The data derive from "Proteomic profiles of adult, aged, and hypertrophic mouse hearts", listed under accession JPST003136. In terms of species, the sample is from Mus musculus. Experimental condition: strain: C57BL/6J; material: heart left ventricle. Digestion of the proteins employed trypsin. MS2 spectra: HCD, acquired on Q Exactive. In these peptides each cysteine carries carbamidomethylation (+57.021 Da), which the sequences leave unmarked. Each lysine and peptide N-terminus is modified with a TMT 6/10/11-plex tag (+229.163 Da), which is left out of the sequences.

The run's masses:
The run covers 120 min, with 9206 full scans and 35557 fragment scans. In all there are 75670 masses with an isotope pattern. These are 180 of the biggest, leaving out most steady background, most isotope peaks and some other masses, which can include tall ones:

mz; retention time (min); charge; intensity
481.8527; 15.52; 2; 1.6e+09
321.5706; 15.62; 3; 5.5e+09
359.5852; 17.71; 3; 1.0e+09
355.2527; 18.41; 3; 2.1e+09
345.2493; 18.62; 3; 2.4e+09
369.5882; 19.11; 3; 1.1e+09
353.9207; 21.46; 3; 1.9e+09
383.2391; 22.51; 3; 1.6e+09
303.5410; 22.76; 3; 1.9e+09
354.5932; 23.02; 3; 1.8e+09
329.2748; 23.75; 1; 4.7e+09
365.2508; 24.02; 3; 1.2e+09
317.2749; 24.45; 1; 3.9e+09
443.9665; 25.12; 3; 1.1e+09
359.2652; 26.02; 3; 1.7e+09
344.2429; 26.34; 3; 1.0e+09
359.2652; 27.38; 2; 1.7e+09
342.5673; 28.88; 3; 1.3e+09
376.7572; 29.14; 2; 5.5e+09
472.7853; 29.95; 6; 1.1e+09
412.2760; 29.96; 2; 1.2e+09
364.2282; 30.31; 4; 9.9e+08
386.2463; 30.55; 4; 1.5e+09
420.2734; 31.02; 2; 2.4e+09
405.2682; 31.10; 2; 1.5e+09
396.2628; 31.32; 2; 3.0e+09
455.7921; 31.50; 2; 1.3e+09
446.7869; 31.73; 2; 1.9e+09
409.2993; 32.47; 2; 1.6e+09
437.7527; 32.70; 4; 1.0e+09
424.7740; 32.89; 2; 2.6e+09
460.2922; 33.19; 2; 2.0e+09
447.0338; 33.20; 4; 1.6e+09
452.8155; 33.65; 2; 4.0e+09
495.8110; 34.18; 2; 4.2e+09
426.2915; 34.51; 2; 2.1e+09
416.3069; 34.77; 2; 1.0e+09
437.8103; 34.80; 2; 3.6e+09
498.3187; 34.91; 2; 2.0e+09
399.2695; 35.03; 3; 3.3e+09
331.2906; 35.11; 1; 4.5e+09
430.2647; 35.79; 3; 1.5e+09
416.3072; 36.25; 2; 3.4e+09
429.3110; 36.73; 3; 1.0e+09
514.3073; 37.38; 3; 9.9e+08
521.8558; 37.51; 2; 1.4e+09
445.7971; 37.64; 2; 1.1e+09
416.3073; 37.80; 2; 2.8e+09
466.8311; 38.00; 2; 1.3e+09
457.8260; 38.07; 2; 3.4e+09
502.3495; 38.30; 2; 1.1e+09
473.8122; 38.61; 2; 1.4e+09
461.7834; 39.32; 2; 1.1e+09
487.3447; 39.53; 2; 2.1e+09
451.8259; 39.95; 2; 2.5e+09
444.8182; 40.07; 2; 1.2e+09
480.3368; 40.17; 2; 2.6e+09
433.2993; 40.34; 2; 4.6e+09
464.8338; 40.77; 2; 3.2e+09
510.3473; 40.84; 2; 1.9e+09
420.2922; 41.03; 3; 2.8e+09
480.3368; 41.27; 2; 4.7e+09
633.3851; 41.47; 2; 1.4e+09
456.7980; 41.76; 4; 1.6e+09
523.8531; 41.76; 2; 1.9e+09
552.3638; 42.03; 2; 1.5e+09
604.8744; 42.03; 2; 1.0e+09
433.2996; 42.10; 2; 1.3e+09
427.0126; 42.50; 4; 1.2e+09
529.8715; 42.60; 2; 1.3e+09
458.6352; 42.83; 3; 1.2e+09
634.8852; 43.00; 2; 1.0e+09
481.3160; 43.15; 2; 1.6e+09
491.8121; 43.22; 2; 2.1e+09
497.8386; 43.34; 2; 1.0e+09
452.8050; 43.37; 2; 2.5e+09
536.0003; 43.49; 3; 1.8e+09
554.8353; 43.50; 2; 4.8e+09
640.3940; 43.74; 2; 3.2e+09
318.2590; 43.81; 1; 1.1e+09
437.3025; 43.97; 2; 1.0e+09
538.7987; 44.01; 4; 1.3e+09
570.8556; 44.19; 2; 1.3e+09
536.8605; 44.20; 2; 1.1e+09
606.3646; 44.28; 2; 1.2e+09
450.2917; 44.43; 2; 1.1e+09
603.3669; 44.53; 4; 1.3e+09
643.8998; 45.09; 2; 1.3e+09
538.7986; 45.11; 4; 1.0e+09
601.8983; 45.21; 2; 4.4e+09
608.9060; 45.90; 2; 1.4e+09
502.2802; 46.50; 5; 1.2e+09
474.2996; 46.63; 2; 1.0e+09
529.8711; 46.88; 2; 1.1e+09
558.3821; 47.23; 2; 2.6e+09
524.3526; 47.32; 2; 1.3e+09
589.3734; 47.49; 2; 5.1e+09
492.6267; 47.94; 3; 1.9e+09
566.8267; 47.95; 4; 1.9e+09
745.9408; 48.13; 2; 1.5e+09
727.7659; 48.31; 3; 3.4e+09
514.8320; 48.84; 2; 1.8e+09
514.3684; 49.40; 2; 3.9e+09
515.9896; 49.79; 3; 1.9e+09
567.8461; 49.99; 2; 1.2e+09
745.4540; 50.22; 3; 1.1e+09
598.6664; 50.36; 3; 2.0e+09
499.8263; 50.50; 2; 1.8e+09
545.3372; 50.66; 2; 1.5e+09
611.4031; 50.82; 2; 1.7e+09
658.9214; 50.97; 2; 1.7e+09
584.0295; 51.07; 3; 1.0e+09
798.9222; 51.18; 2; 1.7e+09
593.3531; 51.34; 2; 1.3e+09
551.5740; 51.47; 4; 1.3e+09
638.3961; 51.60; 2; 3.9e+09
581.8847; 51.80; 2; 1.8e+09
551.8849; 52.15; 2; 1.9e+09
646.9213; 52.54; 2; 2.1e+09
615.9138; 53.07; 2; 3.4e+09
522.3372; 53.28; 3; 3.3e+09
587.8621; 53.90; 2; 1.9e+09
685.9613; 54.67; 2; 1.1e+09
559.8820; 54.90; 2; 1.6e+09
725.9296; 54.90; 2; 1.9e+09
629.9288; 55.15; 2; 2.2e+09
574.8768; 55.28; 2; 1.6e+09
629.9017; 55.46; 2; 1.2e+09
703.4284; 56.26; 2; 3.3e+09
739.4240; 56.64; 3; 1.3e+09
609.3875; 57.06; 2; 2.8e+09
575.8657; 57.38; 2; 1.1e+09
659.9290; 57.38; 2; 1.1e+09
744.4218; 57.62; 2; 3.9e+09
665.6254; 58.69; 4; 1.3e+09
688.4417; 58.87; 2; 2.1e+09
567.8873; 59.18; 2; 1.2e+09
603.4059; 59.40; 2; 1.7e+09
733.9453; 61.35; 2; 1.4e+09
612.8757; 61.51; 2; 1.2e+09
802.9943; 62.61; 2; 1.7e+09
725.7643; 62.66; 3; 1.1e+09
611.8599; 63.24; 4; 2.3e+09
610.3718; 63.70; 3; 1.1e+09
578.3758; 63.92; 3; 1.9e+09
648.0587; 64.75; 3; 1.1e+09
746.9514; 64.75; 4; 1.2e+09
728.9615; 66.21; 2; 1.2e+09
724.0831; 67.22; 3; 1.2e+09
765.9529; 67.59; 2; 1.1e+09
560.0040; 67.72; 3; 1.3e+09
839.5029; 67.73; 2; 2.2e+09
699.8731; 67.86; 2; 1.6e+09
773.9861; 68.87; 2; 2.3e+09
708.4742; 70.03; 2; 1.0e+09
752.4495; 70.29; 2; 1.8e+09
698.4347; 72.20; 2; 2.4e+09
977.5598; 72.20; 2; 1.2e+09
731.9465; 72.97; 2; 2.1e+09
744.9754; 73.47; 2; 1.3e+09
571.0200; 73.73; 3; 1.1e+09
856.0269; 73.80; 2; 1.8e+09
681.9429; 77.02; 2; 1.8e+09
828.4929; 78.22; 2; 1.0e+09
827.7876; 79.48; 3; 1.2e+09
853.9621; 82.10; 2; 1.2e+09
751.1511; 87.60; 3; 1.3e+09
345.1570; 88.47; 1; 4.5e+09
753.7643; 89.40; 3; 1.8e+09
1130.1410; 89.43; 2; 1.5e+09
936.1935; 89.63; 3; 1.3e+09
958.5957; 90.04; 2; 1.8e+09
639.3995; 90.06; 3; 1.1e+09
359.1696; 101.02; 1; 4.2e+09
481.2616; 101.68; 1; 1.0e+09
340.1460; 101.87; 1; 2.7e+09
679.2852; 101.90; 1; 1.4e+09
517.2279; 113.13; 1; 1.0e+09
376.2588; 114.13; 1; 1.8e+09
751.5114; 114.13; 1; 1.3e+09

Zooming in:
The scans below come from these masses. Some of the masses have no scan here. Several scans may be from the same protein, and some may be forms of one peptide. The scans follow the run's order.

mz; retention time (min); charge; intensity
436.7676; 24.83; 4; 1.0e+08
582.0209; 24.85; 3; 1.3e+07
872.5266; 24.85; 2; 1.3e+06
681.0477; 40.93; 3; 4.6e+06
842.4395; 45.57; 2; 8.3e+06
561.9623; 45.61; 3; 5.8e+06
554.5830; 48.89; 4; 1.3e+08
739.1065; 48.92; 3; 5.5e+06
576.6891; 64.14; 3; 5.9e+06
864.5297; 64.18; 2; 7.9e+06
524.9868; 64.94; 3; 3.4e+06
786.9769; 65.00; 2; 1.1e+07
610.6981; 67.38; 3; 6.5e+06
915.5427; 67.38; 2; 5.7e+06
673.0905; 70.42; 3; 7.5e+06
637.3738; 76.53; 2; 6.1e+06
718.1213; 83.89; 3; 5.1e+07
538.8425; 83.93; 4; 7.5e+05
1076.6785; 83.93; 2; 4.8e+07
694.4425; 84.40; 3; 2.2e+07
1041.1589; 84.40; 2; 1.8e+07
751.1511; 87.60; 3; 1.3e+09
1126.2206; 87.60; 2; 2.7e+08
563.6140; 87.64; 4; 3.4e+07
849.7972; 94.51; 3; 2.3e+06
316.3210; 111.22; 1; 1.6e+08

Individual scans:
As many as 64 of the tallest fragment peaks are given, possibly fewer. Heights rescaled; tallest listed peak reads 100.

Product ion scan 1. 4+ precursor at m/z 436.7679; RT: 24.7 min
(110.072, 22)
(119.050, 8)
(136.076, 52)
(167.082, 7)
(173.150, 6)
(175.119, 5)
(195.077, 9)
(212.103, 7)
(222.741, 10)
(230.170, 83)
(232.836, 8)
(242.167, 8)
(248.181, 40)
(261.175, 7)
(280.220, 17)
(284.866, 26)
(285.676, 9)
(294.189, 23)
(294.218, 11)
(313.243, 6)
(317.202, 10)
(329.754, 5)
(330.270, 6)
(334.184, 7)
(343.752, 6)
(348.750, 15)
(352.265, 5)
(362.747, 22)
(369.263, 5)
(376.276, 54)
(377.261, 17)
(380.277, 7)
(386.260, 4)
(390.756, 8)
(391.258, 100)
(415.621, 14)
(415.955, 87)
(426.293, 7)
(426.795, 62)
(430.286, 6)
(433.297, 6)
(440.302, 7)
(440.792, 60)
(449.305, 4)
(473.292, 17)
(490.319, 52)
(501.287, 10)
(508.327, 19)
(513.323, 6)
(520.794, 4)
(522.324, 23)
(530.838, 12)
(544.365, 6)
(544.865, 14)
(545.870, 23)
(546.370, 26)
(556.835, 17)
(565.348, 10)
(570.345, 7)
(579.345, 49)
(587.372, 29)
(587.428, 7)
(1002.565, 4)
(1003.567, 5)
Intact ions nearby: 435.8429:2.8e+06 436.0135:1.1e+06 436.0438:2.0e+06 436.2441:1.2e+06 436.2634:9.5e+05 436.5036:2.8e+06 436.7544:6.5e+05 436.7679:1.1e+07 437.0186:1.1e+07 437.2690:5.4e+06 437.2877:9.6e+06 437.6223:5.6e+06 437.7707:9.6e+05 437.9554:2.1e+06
Proposed sequence: KHGVYNPNK (secure, 99%)
Assigned peaks: y1 376.276, y2 490.319, y3 587.372, y3^2 294.189, b1 587.428, b1^2 294.218, b2^2 362.747, b2^3 242.167, b3^2 391.258, b3^3 261.175, b4^2 440.792, b5^2 522.324, b6^2 579.345, y2-NH3 473.292, y3-NH3 570.345, y3-NH3^2 285.676, b5-H2O^2 513.323, int. NP 212.103, imm H 110.072, imm Y 136.076, intact tag 230.170

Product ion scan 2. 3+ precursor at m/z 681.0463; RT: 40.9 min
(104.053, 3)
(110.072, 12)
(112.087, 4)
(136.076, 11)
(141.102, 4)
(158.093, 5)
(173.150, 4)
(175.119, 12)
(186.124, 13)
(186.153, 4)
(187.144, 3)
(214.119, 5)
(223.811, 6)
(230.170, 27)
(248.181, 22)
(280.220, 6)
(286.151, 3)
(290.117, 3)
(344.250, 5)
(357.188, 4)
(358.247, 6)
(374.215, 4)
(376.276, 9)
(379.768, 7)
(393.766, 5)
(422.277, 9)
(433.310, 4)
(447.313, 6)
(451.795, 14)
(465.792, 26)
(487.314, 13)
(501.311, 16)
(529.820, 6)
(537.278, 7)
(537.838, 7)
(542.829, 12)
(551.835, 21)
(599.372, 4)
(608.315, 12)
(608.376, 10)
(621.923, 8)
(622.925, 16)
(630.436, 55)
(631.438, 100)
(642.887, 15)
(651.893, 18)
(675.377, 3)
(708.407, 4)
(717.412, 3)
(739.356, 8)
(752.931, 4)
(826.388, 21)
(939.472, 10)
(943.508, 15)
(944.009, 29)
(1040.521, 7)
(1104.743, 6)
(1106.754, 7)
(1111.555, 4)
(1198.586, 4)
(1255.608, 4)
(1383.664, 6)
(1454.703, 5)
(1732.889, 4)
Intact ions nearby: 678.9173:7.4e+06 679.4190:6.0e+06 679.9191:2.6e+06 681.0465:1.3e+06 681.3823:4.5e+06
Proposed sequence: KAGAGSATLSMAYAGAR (secure, 99%)
Assigned peaks: y1 175.119, y4 374.215, y5 537.278, y6 608.315, y7 739.356, y8 826.388, y9 939.472, y10 1040.521, y11 1111.555, y12 1198.586, y13 1255.608, y15 1383.664, y16 1454.703, b3^2 358.247, b4^2 393.766, b5^2 422.277, b6^2 465.792, b7^2 501.311, b8^2 551.835, b9^2 608.376, b10^2 651.893, b11^2 717.412, b12^2 752.931, y1-NH3 158.093, y3-NH3 286.151, y4-NH3 357.188, b8-H2O^2 542.829, b9-H2O^2 599.372, b10-H2O^2 642.887, b11-H2O^2 708.407, precursor-NH3^3 675.377, int. SMA 290.117, imm M 104.053, imm R-NH3 112.087, imm Y 136.076, intact tag 230.170

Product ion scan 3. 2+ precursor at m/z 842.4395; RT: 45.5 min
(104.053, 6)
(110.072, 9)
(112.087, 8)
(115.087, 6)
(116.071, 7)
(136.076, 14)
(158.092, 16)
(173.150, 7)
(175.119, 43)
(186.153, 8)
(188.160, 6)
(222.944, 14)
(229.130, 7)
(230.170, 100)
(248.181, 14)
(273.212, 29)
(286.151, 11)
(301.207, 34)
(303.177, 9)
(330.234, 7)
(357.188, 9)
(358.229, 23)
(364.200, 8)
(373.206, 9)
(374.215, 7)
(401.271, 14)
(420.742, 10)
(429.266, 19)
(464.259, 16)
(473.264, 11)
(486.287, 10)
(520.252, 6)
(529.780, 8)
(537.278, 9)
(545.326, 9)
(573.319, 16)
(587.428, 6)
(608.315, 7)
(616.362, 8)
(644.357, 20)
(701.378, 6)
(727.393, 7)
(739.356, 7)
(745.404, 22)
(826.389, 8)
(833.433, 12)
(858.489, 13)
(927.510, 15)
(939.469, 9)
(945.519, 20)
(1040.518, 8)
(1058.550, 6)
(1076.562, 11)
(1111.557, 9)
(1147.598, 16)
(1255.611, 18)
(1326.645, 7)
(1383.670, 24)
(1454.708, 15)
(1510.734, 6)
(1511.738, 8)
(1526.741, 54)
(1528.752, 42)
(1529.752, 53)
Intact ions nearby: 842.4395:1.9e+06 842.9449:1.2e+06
Against scan 2, this peptide measures about 357.25 Da lighter. Recurring here: scan 2's y6, y7, y8, y9, y10, y11, y13 and y15.
Proposed sequence: AGAGSATLSMAYAGAR (secure, 99%)
Assigned peaks: y1 175.119, y3 303.177, y4 374.215, y5 537.278, y6 608.315, y7 739.356, y8 826.389, y9 939.469, y10 1040.518, y11 1111.557, y13 1255.611, y14 1326.645, y15 1383.670, b1 301.207, b2 358.229, b3 429.266, b4 486.287, b5 573.319, b6 644.357, b7 745.404, b8 858.489, b9 945.519, b10 1076.562, b11 1147.598, y1-NH3 158.092, y2-NH3 229.130, y3-NH3 286.151, y4-NH3 357.188, y5-NH3 520.252, b7-H2O 727.393, b9-H2O 927.510, b10-H2O 1058.550, a1 273.212, a2 330.234, a3 401.271, a5 545.326, a6 616.362, precursor-H2O^2 833.433, int. SATL 373.206, imm M 104.053, imm R-NH3 112.087, imm Y 136.076, intact tag 230.170

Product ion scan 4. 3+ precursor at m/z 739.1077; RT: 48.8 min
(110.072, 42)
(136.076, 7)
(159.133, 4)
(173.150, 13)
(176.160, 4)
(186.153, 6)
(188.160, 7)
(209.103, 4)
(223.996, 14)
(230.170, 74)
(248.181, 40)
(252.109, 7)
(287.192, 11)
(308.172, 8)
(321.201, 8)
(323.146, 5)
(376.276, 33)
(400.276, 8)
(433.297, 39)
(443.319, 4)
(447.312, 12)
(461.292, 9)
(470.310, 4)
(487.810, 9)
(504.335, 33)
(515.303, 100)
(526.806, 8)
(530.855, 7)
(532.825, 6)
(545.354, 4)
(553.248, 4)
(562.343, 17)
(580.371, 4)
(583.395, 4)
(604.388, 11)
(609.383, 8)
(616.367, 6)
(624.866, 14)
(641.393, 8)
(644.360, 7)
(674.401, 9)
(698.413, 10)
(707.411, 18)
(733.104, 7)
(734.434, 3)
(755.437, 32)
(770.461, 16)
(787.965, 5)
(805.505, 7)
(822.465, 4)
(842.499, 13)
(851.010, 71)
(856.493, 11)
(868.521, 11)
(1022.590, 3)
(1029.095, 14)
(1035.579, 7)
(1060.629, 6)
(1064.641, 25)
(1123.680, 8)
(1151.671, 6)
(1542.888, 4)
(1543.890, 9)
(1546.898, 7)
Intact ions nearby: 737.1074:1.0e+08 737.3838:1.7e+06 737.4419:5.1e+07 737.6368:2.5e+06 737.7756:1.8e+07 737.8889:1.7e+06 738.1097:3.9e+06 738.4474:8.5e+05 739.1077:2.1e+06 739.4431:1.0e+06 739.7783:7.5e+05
Proposed sequence: GLDPARVNVPVIGGHAGK (secure, 99%)
Assigned peaks: y1 376.276, y2 433.297, y3 504.335, y4 641.393, y4^2 321.201, y5 698.413, y6 755.437, y7 868.521, y9 1064.641, y9^2 532.825, y15^2 851.010, b1 287.192, b2 400.276, b3 515.303, b8^2 526.806, b9 1151.671, b10^2 624.866, b11^2 674.401, b14^2 787.965, b15^2 856.493, y15-NH3^2 842.499, b6-NH3 822.465, b8-NH3 1035.579, a9 1123.680, precursor-H2O^3 733.104, int. HA 209.103, int. GGH 252.109, int. GGHA 323.146, imm H 110.072, intact tag 230.170

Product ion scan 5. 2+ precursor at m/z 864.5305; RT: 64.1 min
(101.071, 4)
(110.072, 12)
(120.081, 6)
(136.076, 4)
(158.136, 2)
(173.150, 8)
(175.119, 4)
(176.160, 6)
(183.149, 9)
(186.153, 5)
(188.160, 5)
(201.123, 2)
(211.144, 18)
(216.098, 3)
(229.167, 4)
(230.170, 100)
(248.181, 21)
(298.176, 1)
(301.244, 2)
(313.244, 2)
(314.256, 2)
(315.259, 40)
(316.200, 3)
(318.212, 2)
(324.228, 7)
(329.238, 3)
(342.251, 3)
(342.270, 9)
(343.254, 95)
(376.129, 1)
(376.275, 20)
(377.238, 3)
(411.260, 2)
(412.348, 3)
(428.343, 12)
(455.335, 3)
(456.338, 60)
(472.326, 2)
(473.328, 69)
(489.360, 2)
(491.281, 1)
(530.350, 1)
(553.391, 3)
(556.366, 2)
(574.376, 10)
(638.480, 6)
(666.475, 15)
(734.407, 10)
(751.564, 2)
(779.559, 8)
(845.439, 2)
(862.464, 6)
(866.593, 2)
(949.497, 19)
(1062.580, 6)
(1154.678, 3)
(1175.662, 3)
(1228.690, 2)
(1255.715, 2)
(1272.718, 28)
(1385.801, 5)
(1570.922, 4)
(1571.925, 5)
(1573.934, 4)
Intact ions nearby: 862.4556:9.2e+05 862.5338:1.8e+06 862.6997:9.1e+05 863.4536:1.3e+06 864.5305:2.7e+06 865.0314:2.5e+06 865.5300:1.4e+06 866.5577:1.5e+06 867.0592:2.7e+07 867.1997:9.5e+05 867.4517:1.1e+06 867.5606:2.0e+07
Proposed sequence: IIPLISQCTPK (secure, 99%)
Assigned peaks: y1 376.275, y2 473.328, y3 574.376, y4 734.407, y5 862.464, y6 949.497, y7 1062.580, y8 1175.662, y9 1272.718, y10 1385.801, b1 343.254, b2 456.338, b3 553.391, b4 666.475, b5 779.559, b6 866.593, b8 1154.678, y3-H2O 556.366, y5-NH3 845.439, a1 315.259, a2 428.343, a4 638.480, a5 751.564, int. IP-CO 183.149, int. IS 201.123, int. IP 211.144, int. SQ 216.098, int. IPL 324.228, int. SQC 376.129, int. PLIS 411.260, imm Q 101.071, intact tag 230.170

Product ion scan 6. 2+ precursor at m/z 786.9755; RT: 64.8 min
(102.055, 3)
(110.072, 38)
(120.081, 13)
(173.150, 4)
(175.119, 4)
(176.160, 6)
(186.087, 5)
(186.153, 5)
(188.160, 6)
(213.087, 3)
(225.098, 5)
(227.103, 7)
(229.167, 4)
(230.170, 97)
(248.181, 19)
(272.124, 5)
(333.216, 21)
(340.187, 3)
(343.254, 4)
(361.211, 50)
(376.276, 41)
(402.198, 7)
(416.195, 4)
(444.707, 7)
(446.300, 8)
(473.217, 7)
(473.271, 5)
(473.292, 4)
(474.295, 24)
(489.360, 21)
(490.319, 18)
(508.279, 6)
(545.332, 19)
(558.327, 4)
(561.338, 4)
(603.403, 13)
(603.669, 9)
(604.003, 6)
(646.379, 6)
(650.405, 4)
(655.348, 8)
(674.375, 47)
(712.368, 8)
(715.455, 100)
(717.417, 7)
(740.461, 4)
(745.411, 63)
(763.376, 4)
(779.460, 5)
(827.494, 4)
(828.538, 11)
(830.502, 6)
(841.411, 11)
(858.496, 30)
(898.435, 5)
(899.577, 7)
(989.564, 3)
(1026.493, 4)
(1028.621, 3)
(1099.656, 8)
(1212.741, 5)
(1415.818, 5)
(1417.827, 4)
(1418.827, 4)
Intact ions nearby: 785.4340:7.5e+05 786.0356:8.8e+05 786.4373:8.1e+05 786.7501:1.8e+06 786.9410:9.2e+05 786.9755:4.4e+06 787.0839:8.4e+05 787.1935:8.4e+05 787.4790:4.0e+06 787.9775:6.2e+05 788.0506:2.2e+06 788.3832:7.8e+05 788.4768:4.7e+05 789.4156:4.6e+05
Proposed sequence: MIAEAIPELK (secure, 99%)
Assigned peaks: y1 376.276, y2 489.360, y4 715.455, y5 828.538, y6 899.577, y7 1028.621, y8 1099.656, y9 1212.741, b1 361.211, b2 474.295, b3 545.332, b4 674.375, b5 745.411, b6 858.496, a1 333.216, a2 446.300, a4 646.379, a5 717.417, a6 830.502, int. PE 227.103, int. AEA 272.124, int. IPE 340.187, imm E 102.055, intact tag 230.170

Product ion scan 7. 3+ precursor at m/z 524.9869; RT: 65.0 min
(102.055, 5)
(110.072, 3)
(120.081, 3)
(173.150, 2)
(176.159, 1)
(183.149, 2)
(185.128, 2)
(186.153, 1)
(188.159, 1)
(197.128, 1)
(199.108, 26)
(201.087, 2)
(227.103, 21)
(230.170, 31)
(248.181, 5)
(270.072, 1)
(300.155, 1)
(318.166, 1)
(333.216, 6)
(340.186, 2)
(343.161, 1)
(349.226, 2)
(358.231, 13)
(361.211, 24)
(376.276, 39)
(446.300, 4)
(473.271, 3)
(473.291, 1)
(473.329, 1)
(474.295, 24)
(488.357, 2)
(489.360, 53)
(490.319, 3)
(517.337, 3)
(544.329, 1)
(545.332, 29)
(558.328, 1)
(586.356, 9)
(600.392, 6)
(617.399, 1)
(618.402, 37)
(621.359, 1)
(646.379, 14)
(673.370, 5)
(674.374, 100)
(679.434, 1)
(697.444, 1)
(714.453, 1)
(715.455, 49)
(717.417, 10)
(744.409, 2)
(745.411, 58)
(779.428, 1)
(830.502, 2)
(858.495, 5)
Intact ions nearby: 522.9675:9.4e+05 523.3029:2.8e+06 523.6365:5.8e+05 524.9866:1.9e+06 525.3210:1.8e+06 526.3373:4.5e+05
The same neutral mass as scan 6, at another charge and at about the same time. Recurring here: that scan's b2, b3, b4, b5, b6, y1, y2 and y4.
Proposed sequence: MIAEAIPELK (secure, 99%)
Assigned peaks: y1 376.276, y2 489.360, y3 618.402, y4 715.455, y4^2 358.231, b1 361.211, b2 474.295, b3 545.332, b4 674.374, b5 745.411, b6 858.495, y3-H2O 600.392, y4-H2O 697.444, y4-H2O^2 349.226, a1 333.216, a2 446.300, a3 517.337, a4 646.379, a5 717.417, a6 830.502, int. IA 185.128, int. PE-CO 199.108, int. AE 201.087, int. PE 227.103, int. IPE 340.186, imm E 102.055, intact tag 230.170

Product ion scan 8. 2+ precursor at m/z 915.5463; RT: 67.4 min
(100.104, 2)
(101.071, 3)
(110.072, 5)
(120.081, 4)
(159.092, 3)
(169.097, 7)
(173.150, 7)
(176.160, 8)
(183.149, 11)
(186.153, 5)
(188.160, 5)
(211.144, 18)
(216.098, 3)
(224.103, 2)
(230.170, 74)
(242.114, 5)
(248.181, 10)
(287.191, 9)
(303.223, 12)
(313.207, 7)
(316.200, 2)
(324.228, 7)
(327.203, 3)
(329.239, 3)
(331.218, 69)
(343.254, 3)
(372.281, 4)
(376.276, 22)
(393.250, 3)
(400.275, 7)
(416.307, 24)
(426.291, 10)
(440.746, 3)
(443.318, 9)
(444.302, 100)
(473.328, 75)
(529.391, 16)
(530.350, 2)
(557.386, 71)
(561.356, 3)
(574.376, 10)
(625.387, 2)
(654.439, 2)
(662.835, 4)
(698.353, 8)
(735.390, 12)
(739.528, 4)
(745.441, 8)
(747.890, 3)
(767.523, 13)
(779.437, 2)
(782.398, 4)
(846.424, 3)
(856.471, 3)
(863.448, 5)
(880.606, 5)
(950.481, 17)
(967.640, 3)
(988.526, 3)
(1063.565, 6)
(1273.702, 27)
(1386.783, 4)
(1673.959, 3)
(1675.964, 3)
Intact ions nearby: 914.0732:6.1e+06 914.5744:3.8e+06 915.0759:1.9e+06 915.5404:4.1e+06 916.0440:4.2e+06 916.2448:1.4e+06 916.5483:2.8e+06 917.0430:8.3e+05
Against scan 5, this peptide measures about 102.03 Da heavier. The peaks in common include scan 5's y1, y2 and y3.
Proposed sequence: TIIPLISQ(+0.98)CTPK (probable, 85%) / something unlisted (outside chance, 15%)
Assigned peaks: y1 376.276, y2 473.328, y3 574.376, y5 863.448, y6 950.481, y7 1063.565, y9 1273.702, y10 1386.783, b1 331.218, b2 444.302, b3 557.386, b4 654.439, b5 767.523, b6 880.606, b7 967.640, y5-NH3 846.424, b2-H2O 426.291, a1 303.223, a2 416.307, a3 529.391, a5 739.528, int. IP-CO 183.149, int. IP 211.144, int. IIP 324.228, intact tag 230.170

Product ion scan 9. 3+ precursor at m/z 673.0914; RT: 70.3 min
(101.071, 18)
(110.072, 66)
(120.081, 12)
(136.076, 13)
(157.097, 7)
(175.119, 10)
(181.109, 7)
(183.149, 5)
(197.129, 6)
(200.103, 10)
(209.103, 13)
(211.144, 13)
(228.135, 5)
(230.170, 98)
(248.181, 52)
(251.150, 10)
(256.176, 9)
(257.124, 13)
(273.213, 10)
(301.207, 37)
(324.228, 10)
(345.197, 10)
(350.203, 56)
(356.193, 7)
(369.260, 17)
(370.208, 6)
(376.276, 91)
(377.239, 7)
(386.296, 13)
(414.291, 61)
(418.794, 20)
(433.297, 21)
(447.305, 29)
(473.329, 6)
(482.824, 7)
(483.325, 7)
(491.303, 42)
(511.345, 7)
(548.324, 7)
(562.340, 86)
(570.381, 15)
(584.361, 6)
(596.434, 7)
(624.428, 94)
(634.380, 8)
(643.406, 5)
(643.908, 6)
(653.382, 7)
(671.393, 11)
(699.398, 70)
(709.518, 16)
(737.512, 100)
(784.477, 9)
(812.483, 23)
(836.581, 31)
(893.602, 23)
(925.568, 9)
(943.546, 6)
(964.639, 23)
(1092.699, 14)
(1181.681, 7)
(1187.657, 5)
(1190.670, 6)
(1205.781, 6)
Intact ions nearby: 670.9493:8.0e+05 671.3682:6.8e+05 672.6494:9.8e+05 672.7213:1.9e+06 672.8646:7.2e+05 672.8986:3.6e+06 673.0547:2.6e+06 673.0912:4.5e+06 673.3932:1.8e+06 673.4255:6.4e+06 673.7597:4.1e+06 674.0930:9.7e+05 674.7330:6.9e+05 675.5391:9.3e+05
Proposed sequence: ALPLIVGAQLIHADK (secure, 99%)
Assigned peaks: y1 376.276, y2 491.303, y3 562.340, y4 699.398, y4^2 350.203, y5 812.483, y6 925.568, y9 1181.681, b1 301.207, b2 414.291, b3 511.345, b4 624.428, b5 737.512, b6 836.581, b7 893.602, b8 964.639, b9 1092.699, b10 1205.781, a1 273.213, a2 386.296, a4 596.434, a5 709.518, int. VG 157.097, int. HA-CO 181.109, int. LP-CO 183.149, int. AQ 200.103, int. HA 209.103, int. LP 211.144, int. VGA 228.135, int. IH 251.150, int. GAQ 257.124, int. LPL 324.228, int. VGAQ 356.193, int. GAQL 370.208, imm Q 101.071, imm H 110.072, intact tag 230.170

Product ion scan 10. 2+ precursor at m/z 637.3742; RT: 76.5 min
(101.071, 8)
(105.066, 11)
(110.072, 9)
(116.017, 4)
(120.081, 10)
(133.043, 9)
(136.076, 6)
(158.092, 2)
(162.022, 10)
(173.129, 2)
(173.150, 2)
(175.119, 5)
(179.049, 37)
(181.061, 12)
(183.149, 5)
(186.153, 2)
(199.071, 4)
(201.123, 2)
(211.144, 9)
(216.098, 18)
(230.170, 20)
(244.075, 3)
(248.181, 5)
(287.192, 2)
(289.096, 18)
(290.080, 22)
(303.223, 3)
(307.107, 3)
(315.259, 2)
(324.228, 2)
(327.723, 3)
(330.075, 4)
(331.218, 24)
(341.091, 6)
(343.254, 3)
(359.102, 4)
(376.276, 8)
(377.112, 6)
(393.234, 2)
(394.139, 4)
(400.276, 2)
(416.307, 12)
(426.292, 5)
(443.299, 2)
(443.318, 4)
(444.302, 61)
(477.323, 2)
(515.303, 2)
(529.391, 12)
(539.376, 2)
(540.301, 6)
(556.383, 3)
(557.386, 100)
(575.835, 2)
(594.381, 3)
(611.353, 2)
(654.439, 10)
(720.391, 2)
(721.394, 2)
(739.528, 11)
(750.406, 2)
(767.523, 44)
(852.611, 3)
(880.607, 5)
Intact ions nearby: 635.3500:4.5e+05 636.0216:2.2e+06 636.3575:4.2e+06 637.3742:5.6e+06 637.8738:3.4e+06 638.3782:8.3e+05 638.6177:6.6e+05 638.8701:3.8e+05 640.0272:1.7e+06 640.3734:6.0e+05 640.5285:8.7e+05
Relative to scan 8, the neutral mass is about 556.34 Da lighter. The peaks in common include that scan's b1, b2, b3, b4, b5 and b6. Shifted by that mass: scan 8's y5 to 307.107 (y2 here), y6 to 394.139 (y3 here).
Proposed sequence: TIIPLISQC (secure, 99%)
Assigned peaks: y1 179.049, y2 307.107, y3 394.139, b1 331.218, b2 444.302, b3 557.386, b4 654.439, b5 767.523, b6 880.607, y2-H2O 289.096, y2-NH3 290.080, y3-NH3 377.112, b2-H2O 426.292, b3-H2O 539.376, a1 303.223, a2 416.307, a3 529.391, a5 739.528, a6 852.611, int. IS-CO 173.129, int. IP-CO 183.149, int. IS 201.123, int. IP 211.144, int. SQ 216.098, int. IIP 324.228, imm Q 101.071, imm C(cam) 133.043, intact tag 230.170

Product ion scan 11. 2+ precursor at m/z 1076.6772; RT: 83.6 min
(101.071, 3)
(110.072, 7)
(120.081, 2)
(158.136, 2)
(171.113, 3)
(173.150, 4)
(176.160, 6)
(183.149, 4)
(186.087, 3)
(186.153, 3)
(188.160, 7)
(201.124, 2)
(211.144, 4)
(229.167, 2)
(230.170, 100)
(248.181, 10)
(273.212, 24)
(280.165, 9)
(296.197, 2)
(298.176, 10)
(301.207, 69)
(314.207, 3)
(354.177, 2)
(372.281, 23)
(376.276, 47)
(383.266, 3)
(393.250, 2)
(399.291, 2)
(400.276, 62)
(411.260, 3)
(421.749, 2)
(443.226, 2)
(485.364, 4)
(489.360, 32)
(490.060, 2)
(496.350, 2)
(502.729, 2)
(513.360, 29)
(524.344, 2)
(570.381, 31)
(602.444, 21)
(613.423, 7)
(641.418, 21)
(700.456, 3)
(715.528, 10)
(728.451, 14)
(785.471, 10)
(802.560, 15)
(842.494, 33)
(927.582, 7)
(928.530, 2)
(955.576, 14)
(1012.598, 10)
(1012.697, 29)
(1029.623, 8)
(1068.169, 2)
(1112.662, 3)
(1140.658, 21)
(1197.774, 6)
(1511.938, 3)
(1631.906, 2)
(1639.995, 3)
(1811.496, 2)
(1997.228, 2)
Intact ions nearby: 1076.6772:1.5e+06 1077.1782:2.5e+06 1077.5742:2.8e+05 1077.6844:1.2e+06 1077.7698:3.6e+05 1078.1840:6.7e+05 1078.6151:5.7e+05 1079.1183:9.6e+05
Proposed sequence: AVLGASGGIGQPLSLLLK (secure, 99%)
Assigned peaks: y1 376.276, y2 489.360, y3 602.444, y4 715.528, y5 802.560, y7 1012.697, y9 1197.774, y13 1511.938, y15 1639.995, b1 301.207, b2 400.276, b3 513.360, b4 570.381, b5 641.418, b6 728.451, b7 785.471, b8 842.494, b9 955.576, b10 1012.598, b11 1140.658, a1 273.212, a2 372.281, a3 485.364, a5 613.423, a6 700.456, a9 927.582, a11 1112.662, precursor-NH3^2 1068.169, int. LG 171.113, int. PL-CO 183.149, int. GQ 186.087, int. LS 201.124, int. PL 211.144, int. PLS-H2O 280.165, int. LSL-H2O 296.197, int. PLS 298.176, int. LSL 314.207, int. PLSL 411.260, int. PLSLL 524.344, imm Q 101.071, intact tag 230.170

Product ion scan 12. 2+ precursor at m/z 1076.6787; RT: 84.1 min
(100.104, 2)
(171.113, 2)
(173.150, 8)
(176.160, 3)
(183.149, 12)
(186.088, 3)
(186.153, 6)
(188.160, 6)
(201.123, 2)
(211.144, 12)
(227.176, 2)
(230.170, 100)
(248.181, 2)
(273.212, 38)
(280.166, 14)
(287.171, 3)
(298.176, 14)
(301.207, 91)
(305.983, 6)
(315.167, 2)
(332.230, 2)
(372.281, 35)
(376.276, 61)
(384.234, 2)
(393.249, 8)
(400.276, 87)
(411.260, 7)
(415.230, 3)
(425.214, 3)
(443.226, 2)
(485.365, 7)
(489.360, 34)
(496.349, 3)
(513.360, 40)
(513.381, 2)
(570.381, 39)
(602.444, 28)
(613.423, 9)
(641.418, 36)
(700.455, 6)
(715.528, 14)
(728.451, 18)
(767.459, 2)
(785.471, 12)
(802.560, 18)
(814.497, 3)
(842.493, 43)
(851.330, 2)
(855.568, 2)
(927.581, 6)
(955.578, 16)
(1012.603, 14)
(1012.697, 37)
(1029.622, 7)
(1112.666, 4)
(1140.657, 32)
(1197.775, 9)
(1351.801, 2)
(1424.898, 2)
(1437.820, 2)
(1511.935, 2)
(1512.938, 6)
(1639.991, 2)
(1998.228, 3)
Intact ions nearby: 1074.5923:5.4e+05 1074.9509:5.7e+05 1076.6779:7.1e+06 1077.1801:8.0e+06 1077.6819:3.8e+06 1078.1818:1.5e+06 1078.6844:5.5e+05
Same precursor as scan 11. The peaks in common include that scan's y2, y3, y4, y5, y7, y9, y13 and y15.
Proposed sequence: AVLGASGGIGQPLSLLLK (secure, 99%)
Assigned peaks: y1 376.276, y2 489.360, y3 602.444, y4 715.528, y5 802.560, y7 1012.697, y9 1197.775, y12 1424.898, y13 1511.935, y15 1639.991, b1 301.207, b2 400.276, b3 513.360, b4 570.381, b5 641.418, b6 728.451, b7 785.471, b8 842.493, b9 955.578, b10 1012.603, b11 1140.657, b14 1437.820, b7-H2O 767.459, a1 273.212, a2 372.281, a3 485.365, a5 613.423, a6 700.455, a8 814.497, a9 927.581, a11 1112.666, int. LG 171.113, int. PL-CO 183.149, int. GQ 186.088, int. LS 201.123, int. PL 211.144, int. LL 227.176, int. PLS-H2O 280.166, int. PLS 298.176, int. SGGI 315.167, int. PLSL 411.260, intact tag 230.170

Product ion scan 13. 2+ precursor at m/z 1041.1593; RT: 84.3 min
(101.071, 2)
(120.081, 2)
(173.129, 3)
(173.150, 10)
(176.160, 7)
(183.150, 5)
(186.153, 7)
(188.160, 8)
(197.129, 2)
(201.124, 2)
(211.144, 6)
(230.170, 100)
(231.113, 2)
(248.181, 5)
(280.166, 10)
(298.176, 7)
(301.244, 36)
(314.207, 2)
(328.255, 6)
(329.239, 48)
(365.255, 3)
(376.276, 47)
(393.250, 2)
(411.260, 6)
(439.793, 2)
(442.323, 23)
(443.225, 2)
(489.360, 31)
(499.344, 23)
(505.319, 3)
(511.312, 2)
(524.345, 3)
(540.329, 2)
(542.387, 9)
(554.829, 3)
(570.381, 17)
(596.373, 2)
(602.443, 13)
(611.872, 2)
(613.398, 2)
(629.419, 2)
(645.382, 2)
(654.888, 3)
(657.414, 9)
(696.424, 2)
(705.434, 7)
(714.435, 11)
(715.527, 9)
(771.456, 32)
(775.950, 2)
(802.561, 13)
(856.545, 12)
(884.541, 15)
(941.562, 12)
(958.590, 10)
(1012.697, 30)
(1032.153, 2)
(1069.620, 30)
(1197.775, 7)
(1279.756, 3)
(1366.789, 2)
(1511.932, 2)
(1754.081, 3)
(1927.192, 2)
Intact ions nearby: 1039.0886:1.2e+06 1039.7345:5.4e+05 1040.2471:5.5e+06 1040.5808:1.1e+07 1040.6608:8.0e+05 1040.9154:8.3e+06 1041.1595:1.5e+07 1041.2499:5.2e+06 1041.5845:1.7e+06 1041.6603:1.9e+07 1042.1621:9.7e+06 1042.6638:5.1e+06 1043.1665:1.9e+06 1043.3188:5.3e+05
Against scan 11, this peptide measures about 71.04 Da lighter. Shared peaks include scan 11's y1, y2, y3, y4, y5, y7, y9 and y13. Moved by the same mass: that scan's b2 to 329.239 (b1 here), b3 to 442.323 (b2 here), b4 to 499.344 (b3 here), b5 to 570.381 (b4 here), b6 to 657.414 (b5 here).
Proposed sequence: VLGASGGIGQPLSLLLK (secure, 99%)
Assigned peaks: y1 376.276, y2 489.360, y3 602.443, y4 715.527, y5 802.561, y7 1012.697, y9 1197.775, y13 1511.932, b1 329.239, b2 442.323, b3 499.344, b4 570.381, b5 657.414, b6 714.435, b7 771.456, b8 884.541, b9 941.562, b10 1069.620, b12 1279.756, b13 1366.789, b6-H2O 696.424, a1 301.244, a4 542.387, a5 629.419, a8 856.545, precursor-H2O^2 1032.153, int. LS-CO 173.129, int. PL-CO 183.150, int. LS 201.124, int. PL 211.144, int. PLS-H2O 280.166, int. PLS 298.176, int. LSL 314.207, int. PLSL 411.260, int. PLSLL 524.345, imm Q 101.071, intact tag 230.170

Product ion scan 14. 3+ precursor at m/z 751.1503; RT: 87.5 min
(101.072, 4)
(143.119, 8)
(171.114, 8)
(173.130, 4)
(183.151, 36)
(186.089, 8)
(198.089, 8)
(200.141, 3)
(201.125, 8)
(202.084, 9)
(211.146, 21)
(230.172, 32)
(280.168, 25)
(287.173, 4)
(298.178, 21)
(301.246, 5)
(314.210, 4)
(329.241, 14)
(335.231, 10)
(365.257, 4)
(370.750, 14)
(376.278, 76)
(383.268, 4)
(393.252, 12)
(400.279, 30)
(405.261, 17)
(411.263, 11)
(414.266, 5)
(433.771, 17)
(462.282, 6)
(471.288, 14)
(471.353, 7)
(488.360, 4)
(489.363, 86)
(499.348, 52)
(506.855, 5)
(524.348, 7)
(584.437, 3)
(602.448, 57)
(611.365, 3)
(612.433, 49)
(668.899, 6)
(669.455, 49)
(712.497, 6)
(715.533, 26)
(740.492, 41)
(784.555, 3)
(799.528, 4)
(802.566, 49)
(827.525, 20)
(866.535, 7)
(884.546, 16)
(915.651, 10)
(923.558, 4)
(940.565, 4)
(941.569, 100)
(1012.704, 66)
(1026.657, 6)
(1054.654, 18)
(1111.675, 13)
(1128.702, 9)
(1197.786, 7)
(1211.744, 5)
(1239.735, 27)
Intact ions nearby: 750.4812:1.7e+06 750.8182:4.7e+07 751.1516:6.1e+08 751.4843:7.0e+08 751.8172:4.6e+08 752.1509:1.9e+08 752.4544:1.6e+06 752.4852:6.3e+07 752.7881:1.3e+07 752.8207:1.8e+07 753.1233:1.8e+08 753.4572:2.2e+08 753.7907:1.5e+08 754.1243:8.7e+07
Compared with scan 12, this peptide measures about 99.09 Da heavier. Recurring here: that scan's y1, y2, y3, y4, y5, y7 and y9. Shifted by that mass: scan 12's b3 to 612.433 (b4 here), b4 to 669.455 (b5 here), b5 to 740.492 (b6 here), b6 to 827.525 (b7 here), b7 to 884.546 (b8 here).
Proposed sequence: VAVLGASGGIGQPLSLLLK (probable, 90%)
Assigned peaks: y1 376.278, y2 489.363, y3 602.448, y4 715.533, y5 802.566, y6 915.651, y7 1012.704, y7^2 506.855, y9 1197.786, b1 329.241, b2 400.279, b3 499.348, b4 612.433, b5 669.455, b6 740.492, b7 827.525, b8 884.546, b9 941.569, b10 1054.654, b11 1111.675, b12 1239.735, y3-H2O 584.437, y5-H2O 784.555, b8-H2O 866.535, b9-H2O 923.558, a1 301.246, a3 471.353, a6 712.497, a7 799.528, a10 1026.657, a12 1211.744, int. AV-CO 143.119, int. AV 171.114, int. LS-CO 173.130, int. PL-CO 183.151, int. GQ 186.089, int. LS 201.125, int. SGG 202.084, int. PL 211.146, int. PLS-H2O 280.168, int. PLS 298.178, int. LSL 314.210, int. PLSL 411.263, int. PLSLL 524.348, imm Q 101.072, intact tag 230.172

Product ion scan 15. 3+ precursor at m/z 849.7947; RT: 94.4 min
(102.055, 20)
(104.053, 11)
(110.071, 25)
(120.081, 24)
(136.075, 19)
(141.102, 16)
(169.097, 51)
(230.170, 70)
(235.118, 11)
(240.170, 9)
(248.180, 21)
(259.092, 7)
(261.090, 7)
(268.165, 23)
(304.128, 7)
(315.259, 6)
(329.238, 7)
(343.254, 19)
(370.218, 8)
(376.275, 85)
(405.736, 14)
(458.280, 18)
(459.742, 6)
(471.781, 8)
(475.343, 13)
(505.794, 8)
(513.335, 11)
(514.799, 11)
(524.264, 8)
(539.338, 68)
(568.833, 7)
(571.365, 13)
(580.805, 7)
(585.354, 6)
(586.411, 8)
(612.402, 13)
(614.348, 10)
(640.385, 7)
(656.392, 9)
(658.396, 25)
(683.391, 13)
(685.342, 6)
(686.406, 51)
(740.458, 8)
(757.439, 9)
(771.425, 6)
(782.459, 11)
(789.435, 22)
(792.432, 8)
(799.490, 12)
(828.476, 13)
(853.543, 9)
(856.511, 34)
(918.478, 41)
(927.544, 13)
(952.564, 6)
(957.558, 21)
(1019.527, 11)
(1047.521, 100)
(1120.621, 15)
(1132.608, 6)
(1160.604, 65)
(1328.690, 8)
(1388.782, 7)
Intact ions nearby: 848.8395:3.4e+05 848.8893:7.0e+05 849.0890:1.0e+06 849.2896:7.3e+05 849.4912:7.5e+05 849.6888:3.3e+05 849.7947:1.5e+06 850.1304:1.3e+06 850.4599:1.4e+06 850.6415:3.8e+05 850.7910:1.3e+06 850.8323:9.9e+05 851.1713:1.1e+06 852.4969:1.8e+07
Proposed sequence: IDLSMEELPAVYTGLFYK (probable, 90%)
Assigned peaks: y1 376.275, y2 539.338, y3 686.406, y4 799.490, y5 856.511, y6 957.558, y7 1120.621, b1 343.254, b2 458.280, b3 571.365, b4 658.396, b5 789.435, b6 918.478, b7 1047.521, b8 1160.604, b10 1328.690, y4-NH3 782.459, b4-H2O 640.385, b5-H2O 771.425, a1 315.259, a7 1019.527, a8 1132.608, int. PA-CO 141.102, int. PA 169.097, int. EE 259.092, int. ME 261.090, int. PAV 268.165, imm E 102.055, imm M 104.053, imm F 120.081, imm Y 136.075, intact tag 230.170

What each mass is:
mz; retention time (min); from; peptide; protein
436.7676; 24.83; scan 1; KHGVYNPNK; Mdh2
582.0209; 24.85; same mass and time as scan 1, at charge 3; KHGVYNPNK; Mdh2
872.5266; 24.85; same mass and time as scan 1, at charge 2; KHGVYNPNK; Mdh2
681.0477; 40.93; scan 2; KAGAGSATLSMAYAGAR; Mdh2
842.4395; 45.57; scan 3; AGAGSATLSMAYAGAR; Mdh2
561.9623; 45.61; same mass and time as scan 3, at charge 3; AGAGSATLSMAYAGAR; Mdh2
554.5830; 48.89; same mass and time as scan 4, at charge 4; GLDPARVNVPVIGGHAGK; Mdh2
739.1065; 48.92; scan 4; GLDPARVNVPVIGGHAGK; Mdh2
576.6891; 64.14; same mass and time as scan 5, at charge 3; IIPLISQCTPK; Mdh2
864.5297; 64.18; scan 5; IIPLISQCTPK; Mdh2
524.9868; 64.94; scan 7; MIAEAIPELK; Mdh2
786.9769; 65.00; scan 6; MIAEAIPELK; Mdh2
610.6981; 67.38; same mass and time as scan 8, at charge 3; TIIPLISQ(+0.98)CTPK; Mdh2
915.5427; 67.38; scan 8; TIIPLISQ(+0.98)CTPK; Mdh2
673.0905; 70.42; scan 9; ALPLIVGAQLIHADK; Hp1bp3
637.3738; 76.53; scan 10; TIIPLISQC; Mdh2
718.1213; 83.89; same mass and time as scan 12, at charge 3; AVLGASGGIGQPLSLLLK; Mdh2
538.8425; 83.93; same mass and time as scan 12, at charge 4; AVLGASGGIGQPLSLLLK; Mdh2
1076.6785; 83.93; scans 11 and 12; AVLGASGGIGQPLSLLLK; Mdh2
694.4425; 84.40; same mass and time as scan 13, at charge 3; VLGASGGIGQPLSLLLK; Mdh2
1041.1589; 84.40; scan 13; VLGASGGIGQPLSLLLK; Mdh2
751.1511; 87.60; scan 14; VAVLGASGGIGQPLSLLLK; Mdh2
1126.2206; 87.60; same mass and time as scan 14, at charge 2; VAVLGASGGIGQPLSLLLK; Mdh2
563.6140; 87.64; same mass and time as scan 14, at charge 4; VAVLGASGGIGQPLSLLLK; Mdh2
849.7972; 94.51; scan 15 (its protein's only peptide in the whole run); IDLSMEELPAVYTGLFYK; Nudt6 (rests on one peptide)
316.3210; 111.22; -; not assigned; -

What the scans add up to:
- Scans 1, 2, 3, 4, 5, 6, 7, 8, 10, 11, 12, 13 and 14: 11 peptides of Malate dehydrogenase, mitochondrial (Mdh2, P08249). These scans cover residues 27-45, 157-165, 186-215, 241-257 and 315-324 of its 338 residues.